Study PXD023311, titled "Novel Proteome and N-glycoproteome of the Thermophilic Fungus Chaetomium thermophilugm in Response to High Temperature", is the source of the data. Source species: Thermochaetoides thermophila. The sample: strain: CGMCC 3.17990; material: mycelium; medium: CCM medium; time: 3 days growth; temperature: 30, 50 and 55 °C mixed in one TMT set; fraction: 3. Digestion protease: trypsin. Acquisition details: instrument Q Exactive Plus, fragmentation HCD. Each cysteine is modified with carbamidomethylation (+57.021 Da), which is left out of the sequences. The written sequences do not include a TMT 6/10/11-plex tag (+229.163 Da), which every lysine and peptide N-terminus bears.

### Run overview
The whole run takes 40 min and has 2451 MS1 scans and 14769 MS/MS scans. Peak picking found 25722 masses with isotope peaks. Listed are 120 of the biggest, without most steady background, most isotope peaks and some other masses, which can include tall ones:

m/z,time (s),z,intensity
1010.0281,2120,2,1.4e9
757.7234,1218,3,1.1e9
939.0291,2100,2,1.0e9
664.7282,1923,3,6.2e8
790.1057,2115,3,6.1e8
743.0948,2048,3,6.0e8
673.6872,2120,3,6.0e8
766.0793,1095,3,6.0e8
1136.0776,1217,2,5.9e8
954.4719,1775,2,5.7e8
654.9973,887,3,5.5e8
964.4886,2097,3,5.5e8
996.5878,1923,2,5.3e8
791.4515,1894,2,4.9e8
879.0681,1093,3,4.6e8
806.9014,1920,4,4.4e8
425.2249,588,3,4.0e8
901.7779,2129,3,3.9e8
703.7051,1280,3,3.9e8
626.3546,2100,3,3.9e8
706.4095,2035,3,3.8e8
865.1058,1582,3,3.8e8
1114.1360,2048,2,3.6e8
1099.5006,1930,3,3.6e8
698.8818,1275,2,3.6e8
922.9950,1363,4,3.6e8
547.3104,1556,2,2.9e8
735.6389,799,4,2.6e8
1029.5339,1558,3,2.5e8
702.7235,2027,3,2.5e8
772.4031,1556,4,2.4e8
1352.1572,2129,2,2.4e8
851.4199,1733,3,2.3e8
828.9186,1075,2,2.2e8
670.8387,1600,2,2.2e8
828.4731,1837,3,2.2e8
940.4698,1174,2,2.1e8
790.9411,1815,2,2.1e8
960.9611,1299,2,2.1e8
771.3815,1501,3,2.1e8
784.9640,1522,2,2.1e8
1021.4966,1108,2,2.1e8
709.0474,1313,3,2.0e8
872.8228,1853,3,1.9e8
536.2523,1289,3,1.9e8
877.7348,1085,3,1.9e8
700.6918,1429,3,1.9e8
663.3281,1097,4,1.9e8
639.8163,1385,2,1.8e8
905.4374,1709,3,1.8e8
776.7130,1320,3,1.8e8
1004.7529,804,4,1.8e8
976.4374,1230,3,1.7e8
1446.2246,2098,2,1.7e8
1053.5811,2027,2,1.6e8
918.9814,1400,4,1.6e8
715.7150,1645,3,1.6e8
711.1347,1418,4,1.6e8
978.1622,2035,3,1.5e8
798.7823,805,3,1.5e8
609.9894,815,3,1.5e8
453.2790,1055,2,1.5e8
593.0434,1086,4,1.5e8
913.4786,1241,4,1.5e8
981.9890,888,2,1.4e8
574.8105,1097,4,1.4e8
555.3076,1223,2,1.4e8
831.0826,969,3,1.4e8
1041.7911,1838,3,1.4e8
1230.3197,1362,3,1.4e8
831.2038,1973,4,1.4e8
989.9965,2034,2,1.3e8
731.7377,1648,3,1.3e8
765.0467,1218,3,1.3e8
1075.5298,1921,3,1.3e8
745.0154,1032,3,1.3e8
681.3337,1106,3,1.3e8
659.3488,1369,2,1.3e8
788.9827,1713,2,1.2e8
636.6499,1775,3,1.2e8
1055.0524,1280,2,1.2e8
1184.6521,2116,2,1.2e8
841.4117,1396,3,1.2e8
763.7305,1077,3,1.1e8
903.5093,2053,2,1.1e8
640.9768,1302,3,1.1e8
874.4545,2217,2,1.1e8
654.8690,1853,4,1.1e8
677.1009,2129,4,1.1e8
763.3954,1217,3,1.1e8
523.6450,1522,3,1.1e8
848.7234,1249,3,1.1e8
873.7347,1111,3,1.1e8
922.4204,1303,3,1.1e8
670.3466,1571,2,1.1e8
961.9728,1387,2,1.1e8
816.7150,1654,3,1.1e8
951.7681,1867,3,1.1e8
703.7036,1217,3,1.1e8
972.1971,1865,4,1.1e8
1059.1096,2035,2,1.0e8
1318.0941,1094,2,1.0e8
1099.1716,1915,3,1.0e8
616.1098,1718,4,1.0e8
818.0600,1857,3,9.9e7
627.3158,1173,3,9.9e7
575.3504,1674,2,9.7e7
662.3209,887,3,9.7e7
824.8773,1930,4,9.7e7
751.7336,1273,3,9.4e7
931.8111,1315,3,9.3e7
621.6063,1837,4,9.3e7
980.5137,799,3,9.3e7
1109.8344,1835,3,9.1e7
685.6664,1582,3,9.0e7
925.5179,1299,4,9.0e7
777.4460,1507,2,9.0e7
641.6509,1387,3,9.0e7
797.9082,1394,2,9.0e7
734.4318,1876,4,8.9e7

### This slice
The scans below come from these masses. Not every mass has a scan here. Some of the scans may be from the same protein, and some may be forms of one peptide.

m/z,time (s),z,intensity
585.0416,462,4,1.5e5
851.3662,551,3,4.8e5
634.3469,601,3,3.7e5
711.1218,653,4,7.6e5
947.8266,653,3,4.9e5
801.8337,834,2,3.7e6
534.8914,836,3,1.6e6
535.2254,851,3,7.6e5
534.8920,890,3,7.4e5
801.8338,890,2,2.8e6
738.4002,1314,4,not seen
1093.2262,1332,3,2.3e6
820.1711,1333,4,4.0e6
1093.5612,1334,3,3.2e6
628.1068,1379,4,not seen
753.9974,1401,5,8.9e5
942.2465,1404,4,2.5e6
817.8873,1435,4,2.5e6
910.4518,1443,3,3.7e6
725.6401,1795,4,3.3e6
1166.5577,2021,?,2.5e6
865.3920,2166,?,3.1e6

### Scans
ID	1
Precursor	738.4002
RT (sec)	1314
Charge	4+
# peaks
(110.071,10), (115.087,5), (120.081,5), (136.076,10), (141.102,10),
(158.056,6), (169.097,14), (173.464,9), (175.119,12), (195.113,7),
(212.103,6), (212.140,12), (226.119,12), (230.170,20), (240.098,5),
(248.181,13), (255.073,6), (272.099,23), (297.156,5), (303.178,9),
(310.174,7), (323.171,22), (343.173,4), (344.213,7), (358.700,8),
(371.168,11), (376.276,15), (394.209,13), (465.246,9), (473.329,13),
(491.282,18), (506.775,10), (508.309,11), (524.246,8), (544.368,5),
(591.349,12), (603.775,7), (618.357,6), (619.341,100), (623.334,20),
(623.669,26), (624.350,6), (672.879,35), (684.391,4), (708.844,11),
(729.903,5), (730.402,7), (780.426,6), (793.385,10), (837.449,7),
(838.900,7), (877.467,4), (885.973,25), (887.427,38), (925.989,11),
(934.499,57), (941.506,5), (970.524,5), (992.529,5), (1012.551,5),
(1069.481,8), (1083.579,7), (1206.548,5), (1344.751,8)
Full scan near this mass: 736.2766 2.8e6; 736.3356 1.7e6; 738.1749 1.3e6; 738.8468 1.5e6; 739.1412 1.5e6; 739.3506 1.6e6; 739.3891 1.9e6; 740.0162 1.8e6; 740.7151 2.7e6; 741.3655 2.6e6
Sequences that fit: {"NFQPPQAAPPNTNPPKPTYEQR": "strong, 90%"}
Protein: Pentatricopeptide repeat-containing protein (CTHT_0052030, G0SDJ7, Chaetomium thermophilum)
Fragment matches: 619.341 [b3]; 934.499 [y14 2+]; 672.879 [y9 2+]; 623.669 [y14 3+ M+1]; 885.973 [y13 2+]; 323.171 [int(QPP)]; 623.334 [y14 3+]; 230.170 [tag ion]; 491.282 [b2]; 169.097 [int(AP)]; 394.209 [int(PPQA)]; 226.119 [int(QP)]; 175.119 [y1]; 591.349 [a3]; 925.989 [y14-NH3 2+]; 136.076 [imm Y]; 793.385 [y6]; 141.102 [int(AP-CO)]; 465.246 [int(PPQAA)]; 303.178 [y2]; 1344.751 [y9]; 524.246 [int(PPNTN)]; 837.449 [y12 2+]; 344.213 [b1]; 1083.579 [b8]; 730.402 [y10 2+ M+1]; 195.113 [int(PP)]; 212.103 [int(PN)]; 780.426 [y11 2+]; 624.350 [y8 2+]; 297.156 [int(PQA)]; 120.081 [imm F]; 941.506 [b6]; 729.903 [y10 2+]; 1012.551 [b7]; 877.467 [y13-NH3 2+]

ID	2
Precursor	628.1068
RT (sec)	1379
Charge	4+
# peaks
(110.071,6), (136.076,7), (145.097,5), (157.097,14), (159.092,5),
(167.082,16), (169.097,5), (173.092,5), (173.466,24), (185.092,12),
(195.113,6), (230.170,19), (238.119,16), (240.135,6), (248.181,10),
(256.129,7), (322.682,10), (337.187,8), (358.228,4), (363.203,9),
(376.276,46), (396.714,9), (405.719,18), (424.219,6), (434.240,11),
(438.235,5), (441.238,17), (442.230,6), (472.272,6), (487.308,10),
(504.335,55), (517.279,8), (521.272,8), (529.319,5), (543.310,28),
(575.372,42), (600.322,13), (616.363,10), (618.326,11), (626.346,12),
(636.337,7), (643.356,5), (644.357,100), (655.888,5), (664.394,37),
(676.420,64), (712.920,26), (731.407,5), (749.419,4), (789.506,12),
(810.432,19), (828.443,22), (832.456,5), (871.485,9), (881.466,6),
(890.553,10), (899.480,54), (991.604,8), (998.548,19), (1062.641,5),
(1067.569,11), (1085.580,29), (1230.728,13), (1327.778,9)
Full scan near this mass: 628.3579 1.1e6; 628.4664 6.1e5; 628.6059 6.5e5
Sequences that fit: {"QGGATPSAVSPPPAATTITAQK": "very strong, 99%"}
Protein: Putative actin binding protein (CTHT_0059400, G0SER2, Chaetomium thermophilum)
Fragment matches: 644.357 [b5]; 676.420 [y4]; 504.335 [y2]; 899.480 [b8]; 376.276 [y1]; 575.372 [y3]; 664.394 [y11 2+]; 1085.580 [b10]; 543.310 [b4]; 712.920 [y12 2+]; 828.443 [b7]; 230.170 [tag ion]; 998.548 [b9]; 810.432 [b7-H2O]; 167.082 [int(PS-H2O)]; 238.119 [int(PSA-H2O)]; 157.097 [int(PS-CO)]; 1230.728 [y10]; 626.346 [b5-H2O]; 789.506 [y5]; 185.092 [int(PS)]; 434.240 [int(PPPAA)]; 1067.569 [b10-H2O]; 616.363 [a5]; 890.553 [y6]; 487.308 [y2-NH3]; 363.203 [int(PPPA)]; 1327.778 [y11]; 871.485 [a8]; 991.604 [y7]; 337.187 [int(PPAA)]; 256.129 [int(PSA)]; 442.230 [int(PSAVS)]; 881.466 [b8-H2O]; 472.272 [b3]; 195.113 [int(PP)]; 240.135 [int(PAA)]; 145.097 [int(AT-CO)]; 169.097 [int(PA)]; 438.235 [int(PPAAT)]; 1062.641 [y8]; 173.092 [int(AT)]; 358.228 [b1]

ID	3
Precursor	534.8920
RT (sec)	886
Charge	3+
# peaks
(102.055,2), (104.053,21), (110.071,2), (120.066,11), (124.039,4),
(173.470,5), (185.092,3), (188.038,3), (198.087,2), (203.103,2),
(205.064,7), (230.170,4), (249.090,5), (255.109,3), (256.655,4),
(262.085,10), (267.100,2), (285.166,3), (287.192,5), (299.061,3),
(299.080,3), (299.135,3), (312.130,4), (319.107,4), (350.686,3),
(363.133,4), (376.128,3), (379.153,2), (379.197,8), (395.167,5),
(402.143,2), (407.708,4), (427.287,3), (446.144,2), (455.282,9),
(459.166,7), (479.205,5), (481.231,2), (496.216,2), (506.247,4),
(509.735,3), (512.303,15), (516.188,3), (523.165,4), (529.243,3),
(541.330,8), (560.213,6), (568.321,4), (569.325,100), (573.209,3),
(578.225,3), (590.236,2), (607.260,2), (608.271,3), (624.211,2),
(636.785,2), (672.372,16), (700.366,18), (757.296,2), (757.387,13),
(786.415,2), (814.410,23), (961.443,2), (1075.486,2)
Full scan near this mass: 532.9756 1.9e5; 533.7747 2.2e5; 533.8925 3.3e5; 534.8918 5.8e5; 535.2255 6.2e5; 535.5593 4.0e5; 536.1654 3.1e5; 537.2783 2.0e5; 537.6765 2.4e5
Sequences that fit: {"GPAGGMGGM[Oxidation]GGMGGMM at M+2": "very strong, 99%"}
Protein: Mitochondrial heat shock protein 60-like protein (CTHT_0006080, G0RYB3, Chaetomium thermophilum)
Fragment matches: 569.325 [b5]; 814.410 [b8]; 104.053 [imm M]; 700.366 [b6]; 672.372 [a6]; 512.303 [b4]; 757.387 [b7]; 262.085 [int(GGM[Oxidation])]; 455.282 [b3]; 541.330 [a5]; 205.064 [int(GM[Oxidation])]; 287.192 [b1]; 230.170 [tag ion]; 319.107 [int(GGM[Oxidation]G)]; 427.287 [a3]; 961.443 [b9]; 1075.486 [b11]; 786.415 [a8]

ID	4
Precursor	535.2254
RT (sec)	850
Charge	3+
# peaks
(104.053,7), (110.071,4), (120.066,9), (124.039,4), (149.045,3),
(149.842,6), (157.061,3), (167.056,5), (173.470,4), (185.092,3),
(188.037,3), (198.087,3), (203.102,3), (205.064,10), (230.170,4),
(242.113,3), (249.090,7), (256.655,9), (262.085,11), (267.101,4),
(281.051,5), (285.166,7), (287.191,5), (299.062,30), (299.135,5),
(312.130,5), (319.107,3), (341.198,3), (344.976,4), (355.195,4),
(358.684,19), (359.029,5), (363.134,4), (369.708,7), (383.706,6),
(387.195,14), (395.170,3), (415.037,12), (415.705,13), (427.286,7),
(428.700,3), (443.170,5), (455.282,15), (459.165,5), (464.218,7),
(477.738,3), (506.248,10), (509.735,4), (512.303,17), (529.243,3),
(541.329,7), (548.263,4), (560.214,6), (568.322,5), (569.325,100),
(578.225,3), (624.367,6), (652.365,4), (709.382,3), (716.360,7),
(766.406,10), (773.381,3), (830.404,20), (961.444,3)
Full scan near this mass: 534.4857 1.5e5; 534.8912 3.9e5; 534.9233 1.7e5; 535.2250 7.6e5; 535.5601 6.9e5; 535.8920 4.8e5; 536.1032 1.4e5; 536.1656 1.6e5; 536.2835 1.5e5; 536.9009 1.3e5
Sequences that fit: {"GPAGGM[Oxidation]GGMGGMGGMM at M+3": "very strong, 99%"}
Protein: Mitochondrial heat shock protein 60-like protein (CTHT_0006080, G0RYB3, Chaetomium thermophilum)
Fragment matches: 569.325 [b5]; 830.404 [b8]; 512.303 [b4]; 455.282 [b3]; 262.085 [int(GGM[Oxidation])]; 766.406 [b8-CH4SO]; 541.329 [a5]; 427.286 [a3]; 104.053 [imm M]; 716.360 [b6]; 287.191 [b1]; 652.365 [b6-CH4SO]; 230.170 [tag ion]; 319.107 [int(GGM[Oxidation]G)]; 773.381 [b7]; 961.444 [b9]; 709.382 [b7-CH4SO]

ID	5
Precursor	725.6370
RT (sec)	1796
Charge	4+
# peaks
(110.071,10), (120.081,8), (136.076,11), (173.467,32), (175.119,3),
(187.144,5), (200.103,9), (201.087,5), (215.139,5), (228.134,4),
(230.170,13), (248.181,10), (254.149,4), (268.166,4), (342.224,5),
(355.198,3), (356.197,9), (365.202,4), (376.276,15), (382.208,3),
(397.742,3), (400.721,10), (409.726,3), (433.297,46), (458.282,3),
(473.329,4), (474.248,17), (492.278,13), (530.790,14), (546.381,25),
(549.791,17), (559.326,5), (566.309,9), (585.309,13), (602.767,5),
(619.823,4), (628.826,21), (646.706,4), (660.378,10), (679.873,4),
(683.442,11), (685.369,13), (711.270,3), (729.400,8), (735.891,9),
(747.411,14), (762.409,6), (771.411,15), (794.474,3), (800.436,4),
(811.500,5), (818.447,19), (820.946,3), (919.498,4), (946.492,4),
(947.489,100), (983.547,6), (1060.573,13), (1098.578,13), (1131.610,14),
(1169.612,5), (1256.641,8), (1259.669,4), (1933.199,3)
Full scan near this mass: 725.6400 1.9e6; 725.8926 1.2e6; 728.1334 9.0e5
Sequences that fit: {"DITTSAEIAQVATISAN[Deamidated]GDQHIGK": "very strong, 99%"}
Protein: Mitochondrial heat shock protein 60-like protein (CTHT_0006080, G0RYB3, Chaetomium thermophilum)
Fragment matches: 947.489 [b7]; 433.297 [y2]; 546.381 [y3]; 628.826 [y10 2+]; 818.447 [b6]; 549.791 [y8 2+]; 376.276 [y1]; 771.411 [y13 2+]; 1131.610 [b9]; 747.411 [b5]; 1098.578 [y8]; 1060.573 [b8]; 685.369 [y11 2+]; 585.309 [y9 2+]; 230.170 [tag ion]; 492.278 [y7 2+]; 683.442 [y4]; 110.071 [imm H]; 660.378 [b4]; 735.891 [y12 2+]; 200.103 [int(AQ)]; 1256.641 [y10]; 729.400 [b5-H2O]; 983.547 [y7]; 762.409 [y13-H2O 2+]; 559.326 [b3]; 187.144 [int(IT-CO)]; 201.087 [int(AE)]; 1169.612 [y9]; 342.224 [y4 2+]; 811.500 [y5]; 215.139 [int(IT)]; 919.498 [a7]; 800.436 [b6-H2O]; 1259.669 [b10]; 228.134 [int(QV)]; 619.823 [y10-H2O 2+]; 794.474 [y5-NH3]; 458.282 [b2]; 397.742 [y5-NH3 2+]; 820.946 [y14 2+]

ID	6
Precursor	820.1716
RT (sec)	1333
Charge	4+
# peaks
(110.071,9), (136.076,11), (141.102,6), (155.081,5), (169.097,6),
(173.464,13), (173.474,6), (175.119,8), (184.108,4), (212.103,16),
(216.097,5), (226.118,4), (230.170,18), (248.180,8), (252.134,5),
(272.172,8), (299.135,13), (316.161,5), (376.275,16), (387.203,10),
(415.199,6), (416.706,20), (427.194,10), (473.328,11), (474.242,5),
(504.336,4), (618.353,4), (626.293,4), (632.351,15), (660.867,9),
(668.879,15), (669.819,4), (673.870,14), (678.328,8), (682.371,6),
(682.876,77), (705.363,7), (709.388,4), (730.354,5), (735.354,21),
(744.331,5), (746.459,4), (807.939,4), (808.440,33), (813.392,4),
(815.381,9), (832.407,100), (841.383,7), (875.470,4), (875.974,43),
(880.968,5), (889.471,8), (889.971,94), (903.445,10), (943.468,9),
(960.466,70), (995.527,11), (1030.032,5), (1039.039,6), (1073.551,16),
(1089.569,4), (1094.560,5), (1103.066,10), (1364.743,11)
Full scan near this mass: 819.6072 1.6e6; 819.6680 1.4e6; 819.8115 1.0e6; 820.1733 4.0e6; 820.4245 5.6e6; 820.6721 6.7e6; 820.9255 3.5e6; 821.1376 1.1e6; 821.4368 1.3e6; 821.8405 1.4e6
Sequences that fit: {"TSTGESNKTPPGYPNSQIGAPGGFGQNR": "very strong, 99%"}
Protein: t-SNARE coiled-coil homology domain-containing protein (CTHT_0060980, G0SF67, Chaetomium thermophilum)
Fragment matches: 832.407 [y8]; 889.971 [b13 2+]; 682.876 [b9 2+]; 960.466 [y10]; 808.440 [b12 2+]; 735.354 [y7]; 416.706 [y8 2+]; 230.170 [tag ion]; 212.103 [int(PN)]; 1073.551 [y11]; 632.351 [b8 2+]; 673.870 [b9-H2O 2+]; 299.135 [int(PNS)]; 136.076 [imm Y]; 1364.743 [b9]; 995.527 [b15 2+]; 903.445 [y9]; 427.194 [int(PNSQ)]; 1103.066 [b17 2+]; 815.381 [y8-NH3]; 175.119 [y1]; 678.328 [y6]; 705.363 [b5]; 169.097 [int(AP)]; 415.199 [int(PPGY)]; 1039.039 [b16 2+]; 141.102 [int(AP-CO)]; 1030.032 [b16-H2O 2+]; 474.242 [y4]; 216.097 [int(SQ)]; 880.968 [b13-H2O 2+]; 252.134 [int(PPG)]; 1094.560 [b17-NH3 2+]; 155.081 [int(PG)]; 626.293 [int(PPGYPN)]; 226.118 [int(GAP)]; 184.108 [int(PN-CO)]

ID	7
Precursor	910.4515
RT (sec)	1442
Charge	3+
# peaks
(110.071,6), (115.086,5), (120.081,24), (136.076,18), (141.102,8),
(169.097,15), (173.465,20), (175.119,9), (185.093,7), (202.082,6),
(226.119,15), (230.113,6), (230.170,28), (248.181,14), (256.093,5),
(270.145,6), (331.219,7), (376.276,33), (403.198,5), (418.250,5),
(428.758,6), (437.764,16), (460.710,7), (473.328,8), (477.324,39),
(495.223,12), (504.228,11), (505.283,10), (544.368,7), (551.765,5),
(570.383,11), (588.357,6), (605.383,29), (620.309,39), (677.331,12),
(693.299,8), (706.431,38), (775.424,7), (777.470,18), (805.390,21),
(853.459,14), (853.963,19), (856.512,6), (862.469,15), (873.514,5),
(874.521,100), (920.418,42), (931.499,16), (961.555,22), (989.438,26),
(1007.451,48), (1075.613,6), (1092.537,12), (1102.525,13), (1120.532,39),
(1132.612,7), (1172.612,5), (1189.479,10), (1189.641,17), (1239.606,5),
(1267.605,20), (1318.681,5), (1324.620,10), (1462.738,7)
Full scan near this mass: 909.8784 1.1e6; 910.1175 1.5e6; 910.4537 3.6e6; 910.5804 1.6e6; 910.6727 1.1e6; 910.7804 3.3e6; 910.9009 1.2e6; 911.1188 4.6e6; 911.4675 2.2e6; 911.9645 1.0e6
Sequences that fit: {"TSSDGQDSLFGSEGGNSPATQTK": "very strong, 99%"}
Protein: GTPase-activating protein (GAP)-like protein (CTHT_0073150, G0SHS0, Chaetomium thermophilum)
Fragment matches: 874.521 [y6]; 1007.451 [b8]; 920.418 [b7]; 1120.532 [b9]; 620.309 [b4]; 477.324 [y2]; 706.431 [y4]; 376.276 [y1]; 605.383 [y3]; 230.170 [tag ion]; 989.438 [b8-H2O]; 120.081 [imm F]; 961.555 [y7]; 805.390 [b6]; 1267.605 [b10]; 777.470 [y5]; 1189.641 [y10]; 437.764 [y6 2+]; 169.097 [int(PA)]; 1102.525 [b9-H2O]; 677.331 [b5]; 1092.537 [a9]; 1324.620 [b11]; 505.283 [b3]; 141.102 [int(PA-CO)]; 185.093 [int(SP)]; 331.219 [b1]; 1462.738 [y13]; 1132.612 [y9]; 270.145 [int(PAT)]; 856.512 [y6-H2O]; 588.357 [y3-NH3]; 202.082 [int(NS)]; 428.758 [y6-H2O 2+]; 230.113 [int(TQ)]; 418.250 [b2]; 1172.612 [y10-NH3]; 1318.681 [y11]; 1239.606 [a10]

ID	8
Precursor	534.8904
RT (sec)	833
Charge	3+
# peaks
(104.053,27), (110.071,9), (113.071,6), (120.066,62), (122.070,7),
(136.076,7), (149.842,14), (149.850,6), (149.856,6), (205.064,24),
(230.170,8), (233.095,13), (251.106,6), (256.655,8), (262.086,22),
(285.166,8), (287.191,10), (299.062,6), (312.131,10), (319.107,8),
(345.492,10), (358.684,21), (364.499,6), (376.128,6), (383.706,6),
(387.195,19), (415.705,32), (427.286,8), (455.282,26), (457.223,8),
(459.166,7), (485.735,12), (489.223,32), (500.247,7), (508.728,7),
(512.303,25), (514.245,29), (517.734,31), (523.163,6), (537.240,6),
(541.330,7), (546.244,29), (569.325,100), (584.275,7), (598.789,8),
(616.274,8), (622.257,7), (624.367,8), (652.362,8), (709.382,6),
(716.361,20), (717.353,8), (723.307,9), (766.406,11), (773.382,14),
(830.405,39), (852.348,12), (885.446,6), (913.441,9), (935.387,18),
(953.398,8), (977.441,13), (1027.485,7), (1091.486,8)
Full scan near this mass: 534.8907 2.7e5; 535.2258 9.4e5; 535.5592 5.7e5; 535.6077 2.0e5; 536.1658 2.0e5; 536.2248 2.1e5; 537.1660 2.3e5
Sequences that fit: {"GPAGGM[Oxidation]GGMGGMGGMM at M+2": "strong, 85%", "anything else": "very weak, 15%"}
Protein: Mitochondrial heat shock protein 60-like protein (CTHT_0006080, G0RYB3, Chaetomium thermophilum)
Fragment matches: 569.325 [b5]; 830.405 [b8]; 104.053 [imm M]; 455.282 [b3]; 512.303 [b4]; 262.086 [int(GGM[Oxidation])]; 716.361 [b6]; 773.382 [b7]; 766.406 [b8-CH4SO]; 287.191 [b1]; 319.107 [int(GGM[Oxidation]G)]; 427.286 [a3]; 230.170 [tag ion]; 652.362 [b6-CH4SO]; 541.330 [a5]; 709.382 [b7-CH4SO]

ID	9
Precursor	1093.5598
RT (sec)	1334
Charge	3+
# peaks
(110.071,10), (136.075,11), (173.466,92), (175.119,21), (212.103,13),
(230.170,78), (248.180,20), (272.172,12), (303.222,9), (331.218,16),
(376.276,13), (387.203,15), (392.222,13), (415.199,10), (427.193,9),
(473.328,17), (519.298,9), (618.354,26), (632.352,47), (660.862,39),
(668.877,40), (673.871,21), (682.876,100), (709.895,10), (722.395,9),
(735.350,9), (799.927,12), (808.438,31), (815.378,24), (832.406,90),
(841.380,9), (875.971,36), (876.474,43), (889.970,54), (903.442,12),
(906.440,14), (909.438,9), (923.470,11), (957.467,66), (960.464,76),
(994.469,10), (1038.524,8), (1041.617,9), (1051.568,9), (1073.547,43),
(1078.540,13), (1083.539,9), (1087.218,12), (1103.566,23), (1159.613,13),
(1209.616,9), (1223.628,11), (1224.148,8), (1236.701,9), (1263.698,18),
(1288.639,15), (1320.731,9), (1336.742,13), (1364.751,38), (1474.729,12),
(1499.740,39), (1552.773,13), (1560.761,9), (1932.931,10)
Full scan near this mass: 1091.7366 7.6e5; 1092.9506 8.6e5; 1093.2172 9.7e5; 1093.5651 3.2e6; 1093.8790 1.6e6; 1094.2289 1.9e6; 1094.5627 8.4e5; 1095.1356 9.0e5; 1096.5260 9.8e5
Sequences that fit: {"TSTGESNKTPPGYPNSQIGAPGGFGQNR at M+1": "strong, 90%"}
Protein: t-SNARE coiled-coil homology domain-containing protein (CTHT_0060980, G0SF67, Chaetomium thermophilum)
Fragment matches: 682.876 [b9 2+]; 832.406 [y8]; 230.170 [tag ion]; 960.464 [y10]; 957.467 [y19 2+]; 889.970 [b13 2+]; 632.352 [b8 2+]; 1073.547 [y11]; 1499.740 [y15]; 1364.751 [b9]; 808.438 [b12 2+]; 815.378 [y8-NH3]; 175.119 [y1]; 673.871 [b9-H2O 2+]; 1263.698 [b8]; 331.218 [b1]; 1288.639 [y13]; 906.440 [b7]; 212.103 [int(PN)]; 1159.613 [b18 2+]; 1336.742 [a9]; 1087.218 [prec-H2O 3+]; 903.442 [y9]; 799.927 [b12-NH3 2+]; 1223.628 [b20 2+]; 136.075 [imm Y]; 415.199 [int(PPGY)]; 722.395 [b10-H2O 2+]; 303.222 [a1]; 735.350 [y7]; 519.298 [b3]; 427.193 [int(PNSQ)]

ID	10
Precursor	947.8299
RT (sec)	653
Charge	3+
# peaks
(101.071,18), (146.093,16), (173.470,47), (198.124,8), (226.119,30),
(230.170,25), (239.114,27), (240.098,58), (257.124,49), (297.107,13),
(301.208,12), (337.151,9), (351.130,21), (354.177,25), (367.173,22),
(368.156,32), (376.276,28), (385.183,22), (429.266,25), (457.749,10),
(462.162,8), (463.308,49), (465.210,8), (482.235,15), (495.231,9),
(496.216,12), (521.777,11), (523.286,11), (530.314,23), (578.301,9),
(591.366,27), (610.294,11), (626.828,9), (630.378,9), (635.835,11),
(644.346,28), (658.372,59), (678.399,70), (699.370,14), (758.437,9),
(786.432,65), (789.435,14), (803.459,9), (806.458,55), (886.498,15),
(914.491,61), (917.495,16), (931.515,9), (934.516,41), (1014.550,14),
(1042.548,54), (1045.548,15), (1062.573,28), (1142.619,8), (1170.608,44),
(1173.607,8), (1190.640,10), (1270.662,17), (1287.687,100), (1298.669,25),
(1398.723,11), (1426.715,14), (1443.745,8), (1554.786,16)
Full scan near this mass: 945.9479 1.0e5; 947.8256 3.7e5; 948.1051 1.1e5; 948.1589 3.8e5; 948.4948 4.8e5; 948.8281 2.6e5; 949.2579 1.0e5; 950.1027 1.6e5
Sequences that fit: {"AQTQQQQQQQQPQQQQSQSK": "very strong, 99%"}
Protein: Uncharacterized protein (CTHT_0035080, G0S6P1, Chaetomium thermophilum)
Fragment matches: 1287.687 [y9]; 678.399 [y4]; 786.432 [b5]; 914.491 [b6]; 658.372 [b4]; 806.458 [y5]; 1042.548 [b7]; 257.124 [int(QQ)]; 463.308 [y2]; 1170.608 [b8]; 934.516 [y6]; 226.119 [int(QP)]; 376.276 [y1]; 644.346 [y9 2+]; 1062.573 [y7]; 591.366 [y3]; 1298.669 [b9]; 354.177 [int(QQP)]; 429.266 [b2]; 230.170 [tag ion]; 530.314 [b3]; 385.183 [int(QQQ)]; 101.071 [imm Q]; 1270.662 [y9-NH3]; 1554.786 [b11]; 917.495 [y6-NH3]; 1045.548 [y7-NH3]; 886.498 [a6]; 482.235 [int(QQQP)]; 699.370 [y10-H2O 2+]; 1426.715 [b10]; 1014.550 [a7]; 789.435 [y5-NH3]; 301.208 [b1]; 1398.723 [y10-NH3]; 635.835 [y9-NH3 2+]; 610.294 [int(PQQQQ)]; 1190.640 [y8]; 758.437 [a5]; 630.378 [a4]; 1173.607 [y8-NH3]; 1142.619 [a8]; 198.124 [int(QP-CO)]

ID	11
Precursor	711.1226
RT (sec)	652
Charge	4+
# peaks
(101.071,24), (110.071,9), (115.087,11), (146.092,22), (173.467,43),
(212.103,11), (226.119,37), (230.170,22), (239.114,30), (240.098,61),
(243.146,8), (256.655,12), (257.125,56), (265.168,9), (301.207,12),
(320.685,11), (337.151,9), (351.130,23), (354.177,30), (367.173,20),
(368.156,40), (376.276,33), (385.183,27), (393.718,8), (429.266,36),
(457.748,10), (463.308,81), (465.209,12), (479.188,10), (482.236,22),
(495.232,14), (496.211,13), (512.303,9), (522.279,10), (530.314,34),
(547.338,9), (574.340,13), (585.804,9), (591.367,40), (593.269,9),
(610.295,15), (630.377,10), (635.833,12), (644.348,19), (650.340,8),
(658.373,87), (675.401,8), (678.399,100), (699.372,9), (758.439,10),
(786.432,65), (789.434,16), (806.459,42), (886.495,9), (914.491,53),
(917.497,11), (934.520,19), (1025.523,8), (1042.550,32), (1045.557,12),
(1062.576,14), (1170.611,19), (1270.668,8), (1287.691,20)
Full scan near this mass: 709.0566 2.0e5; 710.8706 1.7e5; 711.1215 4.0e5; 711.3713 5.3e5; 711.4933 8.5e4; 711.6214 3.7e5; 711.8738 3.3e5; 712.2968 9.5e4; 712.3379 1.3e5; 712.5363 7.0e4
The same neutral mass as scan 10, in a different charge state and at about the same time. Recurring here: that scan's y2, y3, y4, y5, y6, y7, y9 and y9 2+.
Sequences that fit: {"AQTQQQQQQQQPQQQQSQSK": "very strong, 99%"}
Protein: Uncharacterized protein (CTHT_0035080, G0S6P1, Chaetomium thermophilum)
Fragment matches: 678.399 [y4]; 658.373 [b4]; 463.308 [y2]; 786.432 [b5]; 257.125 [int(QQ)]; 914.491 [b6]; 806.459 [y5]; 591.367 [y3]; 226.119 [int(QP)]; 429.266 [b2]; 530.314 [b3]; 376.276 [y1]; 1042.550 [b7]; 354.177 [int(QQP)]; 385.183 [int(QQQ)]; 101.071 [imm Q]; 230.170 [tag ion]; 482.236 [int(QQQP)]; 1287.691 [y9]; 934.520 [y6]; 644.348 [y9 2+]; 1170.611 [b8]; 789.434 [y5-NH3]; 610.295 [int(PQQQQ)]; 1062.576 [y7]; 574.340 [y3-NH3]; 635.833 [y9-NH3 2+]; 301.207 [b1]; 1045.557 [y7-NH3]; 917.497 [y6-NH3]; 758.439 [a5]; 630.377 [a4]; 512.303 [b3-H2O]; 886.495 [a6]; 699.372 [y10-H2O 2+]; 1270.668 [y9-NH3]; 1025.523 [b7-NH3]

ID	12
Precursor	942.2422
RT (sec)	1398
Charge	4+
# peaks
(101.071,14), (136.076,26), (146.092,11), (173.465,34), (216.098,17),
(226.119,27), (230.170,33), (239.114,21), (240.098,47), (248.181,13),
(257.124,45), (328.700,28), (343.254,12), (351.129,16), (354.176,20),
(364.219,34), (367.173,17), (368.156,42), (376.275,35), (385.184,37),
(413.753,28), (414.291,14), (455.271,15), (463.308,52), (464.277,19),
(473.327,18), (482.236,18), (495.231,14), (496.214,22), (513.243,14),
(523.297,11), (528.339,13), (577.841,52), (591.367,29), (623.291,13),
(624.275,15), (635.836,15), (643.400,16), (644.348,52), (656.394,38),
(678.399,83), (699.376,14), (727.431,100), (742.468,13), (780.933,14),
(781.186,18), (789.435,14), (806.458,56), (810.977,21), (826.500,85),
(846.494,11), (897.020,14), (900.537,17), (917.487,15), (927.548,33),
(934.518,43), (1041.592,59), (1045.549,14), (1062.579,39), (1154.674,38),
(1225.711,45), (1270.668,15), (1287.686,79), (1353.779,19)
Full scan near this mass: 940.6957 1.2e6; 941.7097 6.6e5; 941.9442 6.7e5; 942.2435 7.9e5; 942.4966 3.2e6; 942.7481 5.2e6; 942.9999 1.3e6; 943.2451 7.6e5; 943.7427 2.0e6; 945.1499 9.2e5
Compared with scan 10, the neutral mass is about 924.47 Da heavier. Recurring here: scan 10's y2, y3, y4, y5, y6, y7, y9 and y9 2+.
Sequences that fit: {"LANQAVTNLAQTQQQQQQQQPQQQQSQSK": "strong, 90%"}
Protein: Uncharacterized protein (CTHT_0035080, G0S6P1, Chaetomium thermophilum)
Fragment matches: 727.431 [b5]; 826.500 [b6]; 678.399 [y4]; 1287.686 [y9]; 1041.592 [b8]; 806.458 [y5]; 644.348 [y9 2+]; 463.308 [y2]; 257.124 [int(QQ)]; 1225.711 [b10]; 934.518 [y6]; 1062.579 [y7]; 1154.674 [b9]; 656.394 [b4]; 385.184 [int(QQQ)]; 376.275 [y1]; 230.170 [tag ion]; 927.548 [b7]; 591.367 [y3]; 226.119 [int(QP)]; 354.176 [int(QQP)]; 1353.779 [b11]; 482.236 [int(QQQP)]; 216.098 [int(TN)]; 917.487 [y6-NH3]; 1270.668 [y9-NH3]; 635.836 [y9-NH3 2+]; 513.243 [int(QQQQ)]; 789.435 [y5-NH3]; 101.071 [imm Q]; 699.376 [y10-H2O 2+]; 414.291 [b2]; 1045.549 [y7-NH3]; 528.339 [b3]; 343.254 [b1]

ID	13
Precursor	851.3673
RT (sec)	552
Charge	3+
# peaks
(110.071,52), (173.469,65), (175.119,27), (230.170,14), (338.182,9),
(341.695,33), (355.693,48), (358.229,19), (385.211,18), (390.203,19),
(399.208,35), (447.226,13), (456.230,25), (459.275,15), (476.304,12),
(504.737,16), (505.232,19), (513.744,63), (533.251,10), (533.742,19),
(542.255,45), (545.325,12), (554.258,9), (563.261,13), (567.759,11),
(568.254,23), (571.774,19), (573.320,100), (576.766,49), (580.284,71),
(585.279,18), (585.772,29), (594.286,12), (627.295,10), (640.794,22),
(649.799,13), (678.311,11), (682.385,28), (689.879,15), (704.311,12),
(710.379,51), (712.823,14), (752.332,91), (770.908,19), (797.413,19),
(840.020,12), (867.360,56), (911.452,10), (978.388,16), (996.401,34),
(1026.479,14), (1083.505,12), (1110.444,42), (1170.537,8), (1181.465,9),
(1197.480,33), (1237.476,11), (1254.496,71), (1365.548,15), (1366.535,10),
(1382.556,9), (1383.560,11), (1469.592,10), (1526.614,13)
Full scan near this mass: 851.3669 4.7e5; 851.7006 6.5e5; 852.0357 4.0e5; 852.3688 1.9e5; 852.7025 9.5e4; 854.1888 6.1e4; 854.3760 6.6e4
Sequences that fit: {"QTNHSNDGSQGSNEDGDNQYR": "very strong, 99%"}
Protein: GTPase-activating protein (GAP)-like protein (CTHT_0073150, G0SHS0, Chaetomium thermophilum)
Fragment matches: 573.320 [b3]; 752.332 [y6]; 1254.496 [y11]; 580.284 [y4]; 513.744 [b7 2+]; 867.360 [y7]; 110.071 [imm H]; 710.379 [b4]; 576.766 [b9-H2O 2+]; 355.693 [b4 2+]; 542.255 [b8 2+]; 1110.444 [y9]; 399.208 [b5 2+]; 996.401 [y8]; 1197.480 [y10]; 585.772 [b9 2+]; 682.385 [a4]; 175.119 [y1]; 456.230 [b6 2+]; 640.794 [b10-H2O 2+]; 797.413 [b5]; 390.203 [b5-H2O 2+]; 505.232 [b7-NH3 2+]; 533.742 [b8-NH3 2+]; 358.229 [b1]; 504.737 [b7-H2O 2+]; 978.388 [y8-H2O]; 459.275 [b2]; 1026.479 [b7]; 230.170 [tag ion]; 712.823 [b12-H2O 2+]; 447.226 [b6-H2O 2+]; 649.799 [b10 2+]; 1526.614 [y14]; 563.261 [y4-NH3]; 545.325 [a3]; 1083.505 [b8]; 678.311 [b11 2+]; 1237.476 [y11-NH3]; 1383.560 [y12 M+1]; 533.251 [b8-H2O 2+]; 911.452 [b6]; 1469.592 [y13]; 338.182 [y2]; 1382.556 [y12]; 1170.537 [b9]

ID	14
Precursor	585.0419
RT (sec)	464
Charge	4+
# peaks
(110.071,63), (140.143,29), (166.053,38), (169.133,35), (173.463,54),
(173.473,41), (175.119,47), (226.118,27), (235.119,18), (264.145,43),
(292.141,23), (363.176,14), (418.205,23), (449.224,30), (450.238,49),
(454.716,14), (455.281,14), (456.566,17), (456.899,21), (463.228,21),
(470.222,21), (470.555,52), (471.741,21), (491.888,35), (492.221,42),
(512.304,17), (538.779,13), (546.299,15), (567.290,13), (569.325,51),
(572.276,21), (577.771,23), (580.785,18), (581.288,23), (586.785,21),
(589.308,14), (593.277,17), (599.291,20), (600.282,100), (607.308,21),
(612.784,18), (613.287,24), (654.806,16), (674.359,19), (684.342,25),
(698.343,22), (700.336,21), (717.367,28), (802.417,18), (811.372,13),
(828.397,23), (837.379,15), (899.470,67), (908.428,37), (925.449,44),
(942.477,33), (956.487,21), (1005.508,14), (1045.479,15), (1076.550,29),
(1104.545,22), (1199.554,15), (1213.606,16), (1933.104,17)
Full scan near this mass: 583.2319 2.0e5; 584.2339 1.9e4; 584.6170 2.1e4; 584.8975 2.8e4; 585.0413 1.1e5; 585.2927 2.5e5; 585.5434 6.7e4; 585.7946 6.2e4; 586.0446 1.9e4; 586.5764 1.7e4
Sequences that fit: {"SPENTSPERLADYDMRAR": "weak, 60%", "anything else": "weak, 40%"}
Protein: Mannitol-1-phosphate 5-dehydrogenase (CTHT_0037500, G0S7Z0, Chaetomium thermophilum), if the peptide is right
Fragment matches: 175.119 [y1]; 925.449 [b7-NH3]; 942.477 [b7]; 828.397 [b6-NH3]; 698.343 [y11 2+]; 580.785 [prec-NH3 4+]; 811.372 [y6]

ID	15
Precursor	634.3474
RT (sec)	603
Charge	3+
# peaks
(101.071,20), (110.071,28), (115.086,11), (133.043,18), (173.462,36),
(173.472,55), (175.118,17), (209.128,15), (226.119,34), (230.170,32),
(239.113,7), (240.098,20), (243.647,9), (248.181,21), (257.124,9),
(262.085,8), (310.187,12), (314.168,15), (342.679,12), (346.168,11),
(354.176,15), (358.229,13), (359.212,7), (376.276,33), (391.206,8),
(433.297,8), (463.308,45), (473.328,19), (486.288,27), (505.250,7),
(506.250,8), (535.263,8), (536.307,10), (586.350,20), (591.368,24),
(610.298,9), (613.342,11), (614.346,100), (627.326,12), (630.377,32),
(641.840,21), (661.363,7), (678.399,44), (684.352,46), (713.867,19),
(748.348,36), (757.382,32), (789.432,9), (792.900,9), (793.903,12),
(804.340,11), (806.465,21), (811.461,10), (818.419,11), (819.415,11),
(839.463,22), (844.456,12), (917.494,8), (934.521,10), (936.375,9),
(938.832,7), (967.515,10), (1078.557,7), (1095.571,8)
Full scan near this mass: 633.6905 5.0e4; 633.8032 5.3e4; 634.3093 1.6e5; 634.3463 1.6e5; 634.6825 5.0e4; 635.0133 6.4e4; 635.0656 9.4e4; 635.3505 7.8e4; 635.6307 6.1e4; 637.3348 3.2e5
Relative to scan 11, this peptide measures about 940.44 Da lighter. The peaks in common include scan 11's y1, y2, y3, y4, y5 and y6.
Sequences that fit: {"QQQPQQQQSQSK": "very strong, 99%"}
Protein: Uncharacterized protein (CTHT_0035080, G0S6P1, Chaetomium thermophilum)
Fragment matches: 614.346 [b3]; 463.308 [y2]; 678.399 [y4]; 376.276 [y1]; 230.170 [tag ion]; 486.288 [b2]; 591.368 [y3]; 839.463 [b5]; 806.465 [y5]; 101.071 [imm Q]; 586.350 [a3]; 354.176 [int(QQP)]; 358.229 [b1]; 811.461 [a5]; 934.521 [y6]; 967.515 [b6]; 789.432 [y5-NH3]; 610.298 [int(PQQQQ)]; 917.494 [y6-NH3]; 1095.571 [b7]; 1078.557 [b7-NH3]

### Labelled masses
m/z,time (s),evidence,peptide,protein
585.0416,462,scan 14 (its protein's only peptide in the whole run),SPENTSPERLADYDMRAR (uncertain),"Mannitol-1-phosphate 5-dehydrogenase (G0S7Z0), if the peptide is right (rests on one peptide)"
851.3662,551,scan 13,QTNHSNDGSQGSNEDGDNQYR,GTPase-activating protein (GAP)-like protein (G0SHS0)
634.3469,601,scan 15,QQQPQQQQSQSK,Uncharacterized protein (G0S6P1)
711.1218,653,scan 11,AQTQQQQQQQQPQQQQSQSK,Uncharacterized protein (G0S6P1)
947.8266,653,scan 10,AQTQQQQQQQQPQQQQSQSK,Uncharacterized protein (G0S6P1)
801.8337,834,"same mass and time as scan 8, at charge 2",GPAGGM[Oxidation]GGMGGMGGMM at M+2,Mitochondrial heat shock protein 60-like protein (G0RYB3)
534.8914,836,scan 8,GPAGGM[Oxidation]GGMGGMGGMM at M+2,Mitochondrial heat shock protein 60-like protein (G0RYB3)
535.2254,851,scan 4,GPAGGM[Oxidation]GGMGGMGGMM at M+3,Mitochondrial heat shock protein 60-like protein (G0RYB3)
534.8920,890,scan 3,GPAGGMGGM[Oxidation]GGMGGMM at M+2,Mitochondrial heat shock protein 60-like protein (G0RYB3)
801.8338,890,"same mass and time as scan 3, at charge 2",GPAGGMGGM[Oxidation]GGMGGMM at M+2,Mitochondrial heat shock protein 60-like protein (G0RYB3)
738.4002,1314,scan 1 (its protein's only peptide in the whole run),NFQPPQAAPPNTNPPKPTYEQR,Pentatricopeptide repeat-containing protein (G0SDJ7) (rests on one peptide)
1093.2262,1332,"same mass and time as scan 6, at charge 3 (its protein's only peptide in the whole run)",TSTGESNKTPPGYPNSQIGAPGGFGQNR,t-SNARE coiled-coil homology domain-containing protein (G0SF67) (rests on one peptide)
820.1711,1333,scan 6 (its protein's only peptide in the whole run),TSTGESNKTPPGYPNSQIGAPGGFGQNR,t-SNARE coiled-coil homology domain-containing protein (G0SF67) (rests on one peptide)
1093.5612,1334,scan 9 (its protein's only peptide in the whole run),TSTGESNKTPPGYPNSQIGAPGGFGQNR at M+1,t-SNARE coiled-coil homology domain-containing protein (G0SF67) (rests on one peptide)
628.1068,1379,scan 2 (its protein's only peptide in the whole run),QGGATPSAVSPPPAATTITAQK,Putative actin binding protein (G0SER2) (rests on one peptide)
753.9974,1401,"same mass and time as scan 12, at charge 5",LANQAVTNLAQTQQQQQQQQPQQQQSQSK,Uncharacterized protein (G0S6P1)
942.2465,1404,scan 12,LANQAVTNLAQTQQQQQQQQPQQQQSQSK,Uncharacterized protein (G0S6P1)
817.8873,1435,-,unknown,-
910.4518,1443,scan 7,TSSDGQDSLFGSEGGNSPATQTK,GTPase-activating protein (GAP)-like protein (G0SHS0)
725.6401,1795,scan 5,DITTSAEIAQVATISAN[Deamidated]GDQHIGK,Mitochondrial heat shock protein 60-like protein (G0RYB3)
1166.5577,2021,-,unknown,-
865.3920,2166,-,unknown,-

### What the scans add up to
- Scans 3, 4, 5 and 8: 2 peptides of Mitochondrial heat shock protein 60-like protein (CTHT_0006080, G0RYB3, Chaetomium thermophilum). These scans cover residues 163-186 and 560-575 of its 575 residues.
- Scans 7 and 13: 2 peptides of GTPase-activating protein (GAP)-like protein (CTHT_0073150, G0SHS0, Chaetomium thermophilum). These scans cover residues 892-912 and 1092-1114 of its 1482 residues.
- Scans 10, 11, 12 and 15: 3 peptides of Uncharacterized protein (CTHT_0035080, G0S6P1, Chaetomium thermophilum). These scans cover residues 7-35 of its 135 residues.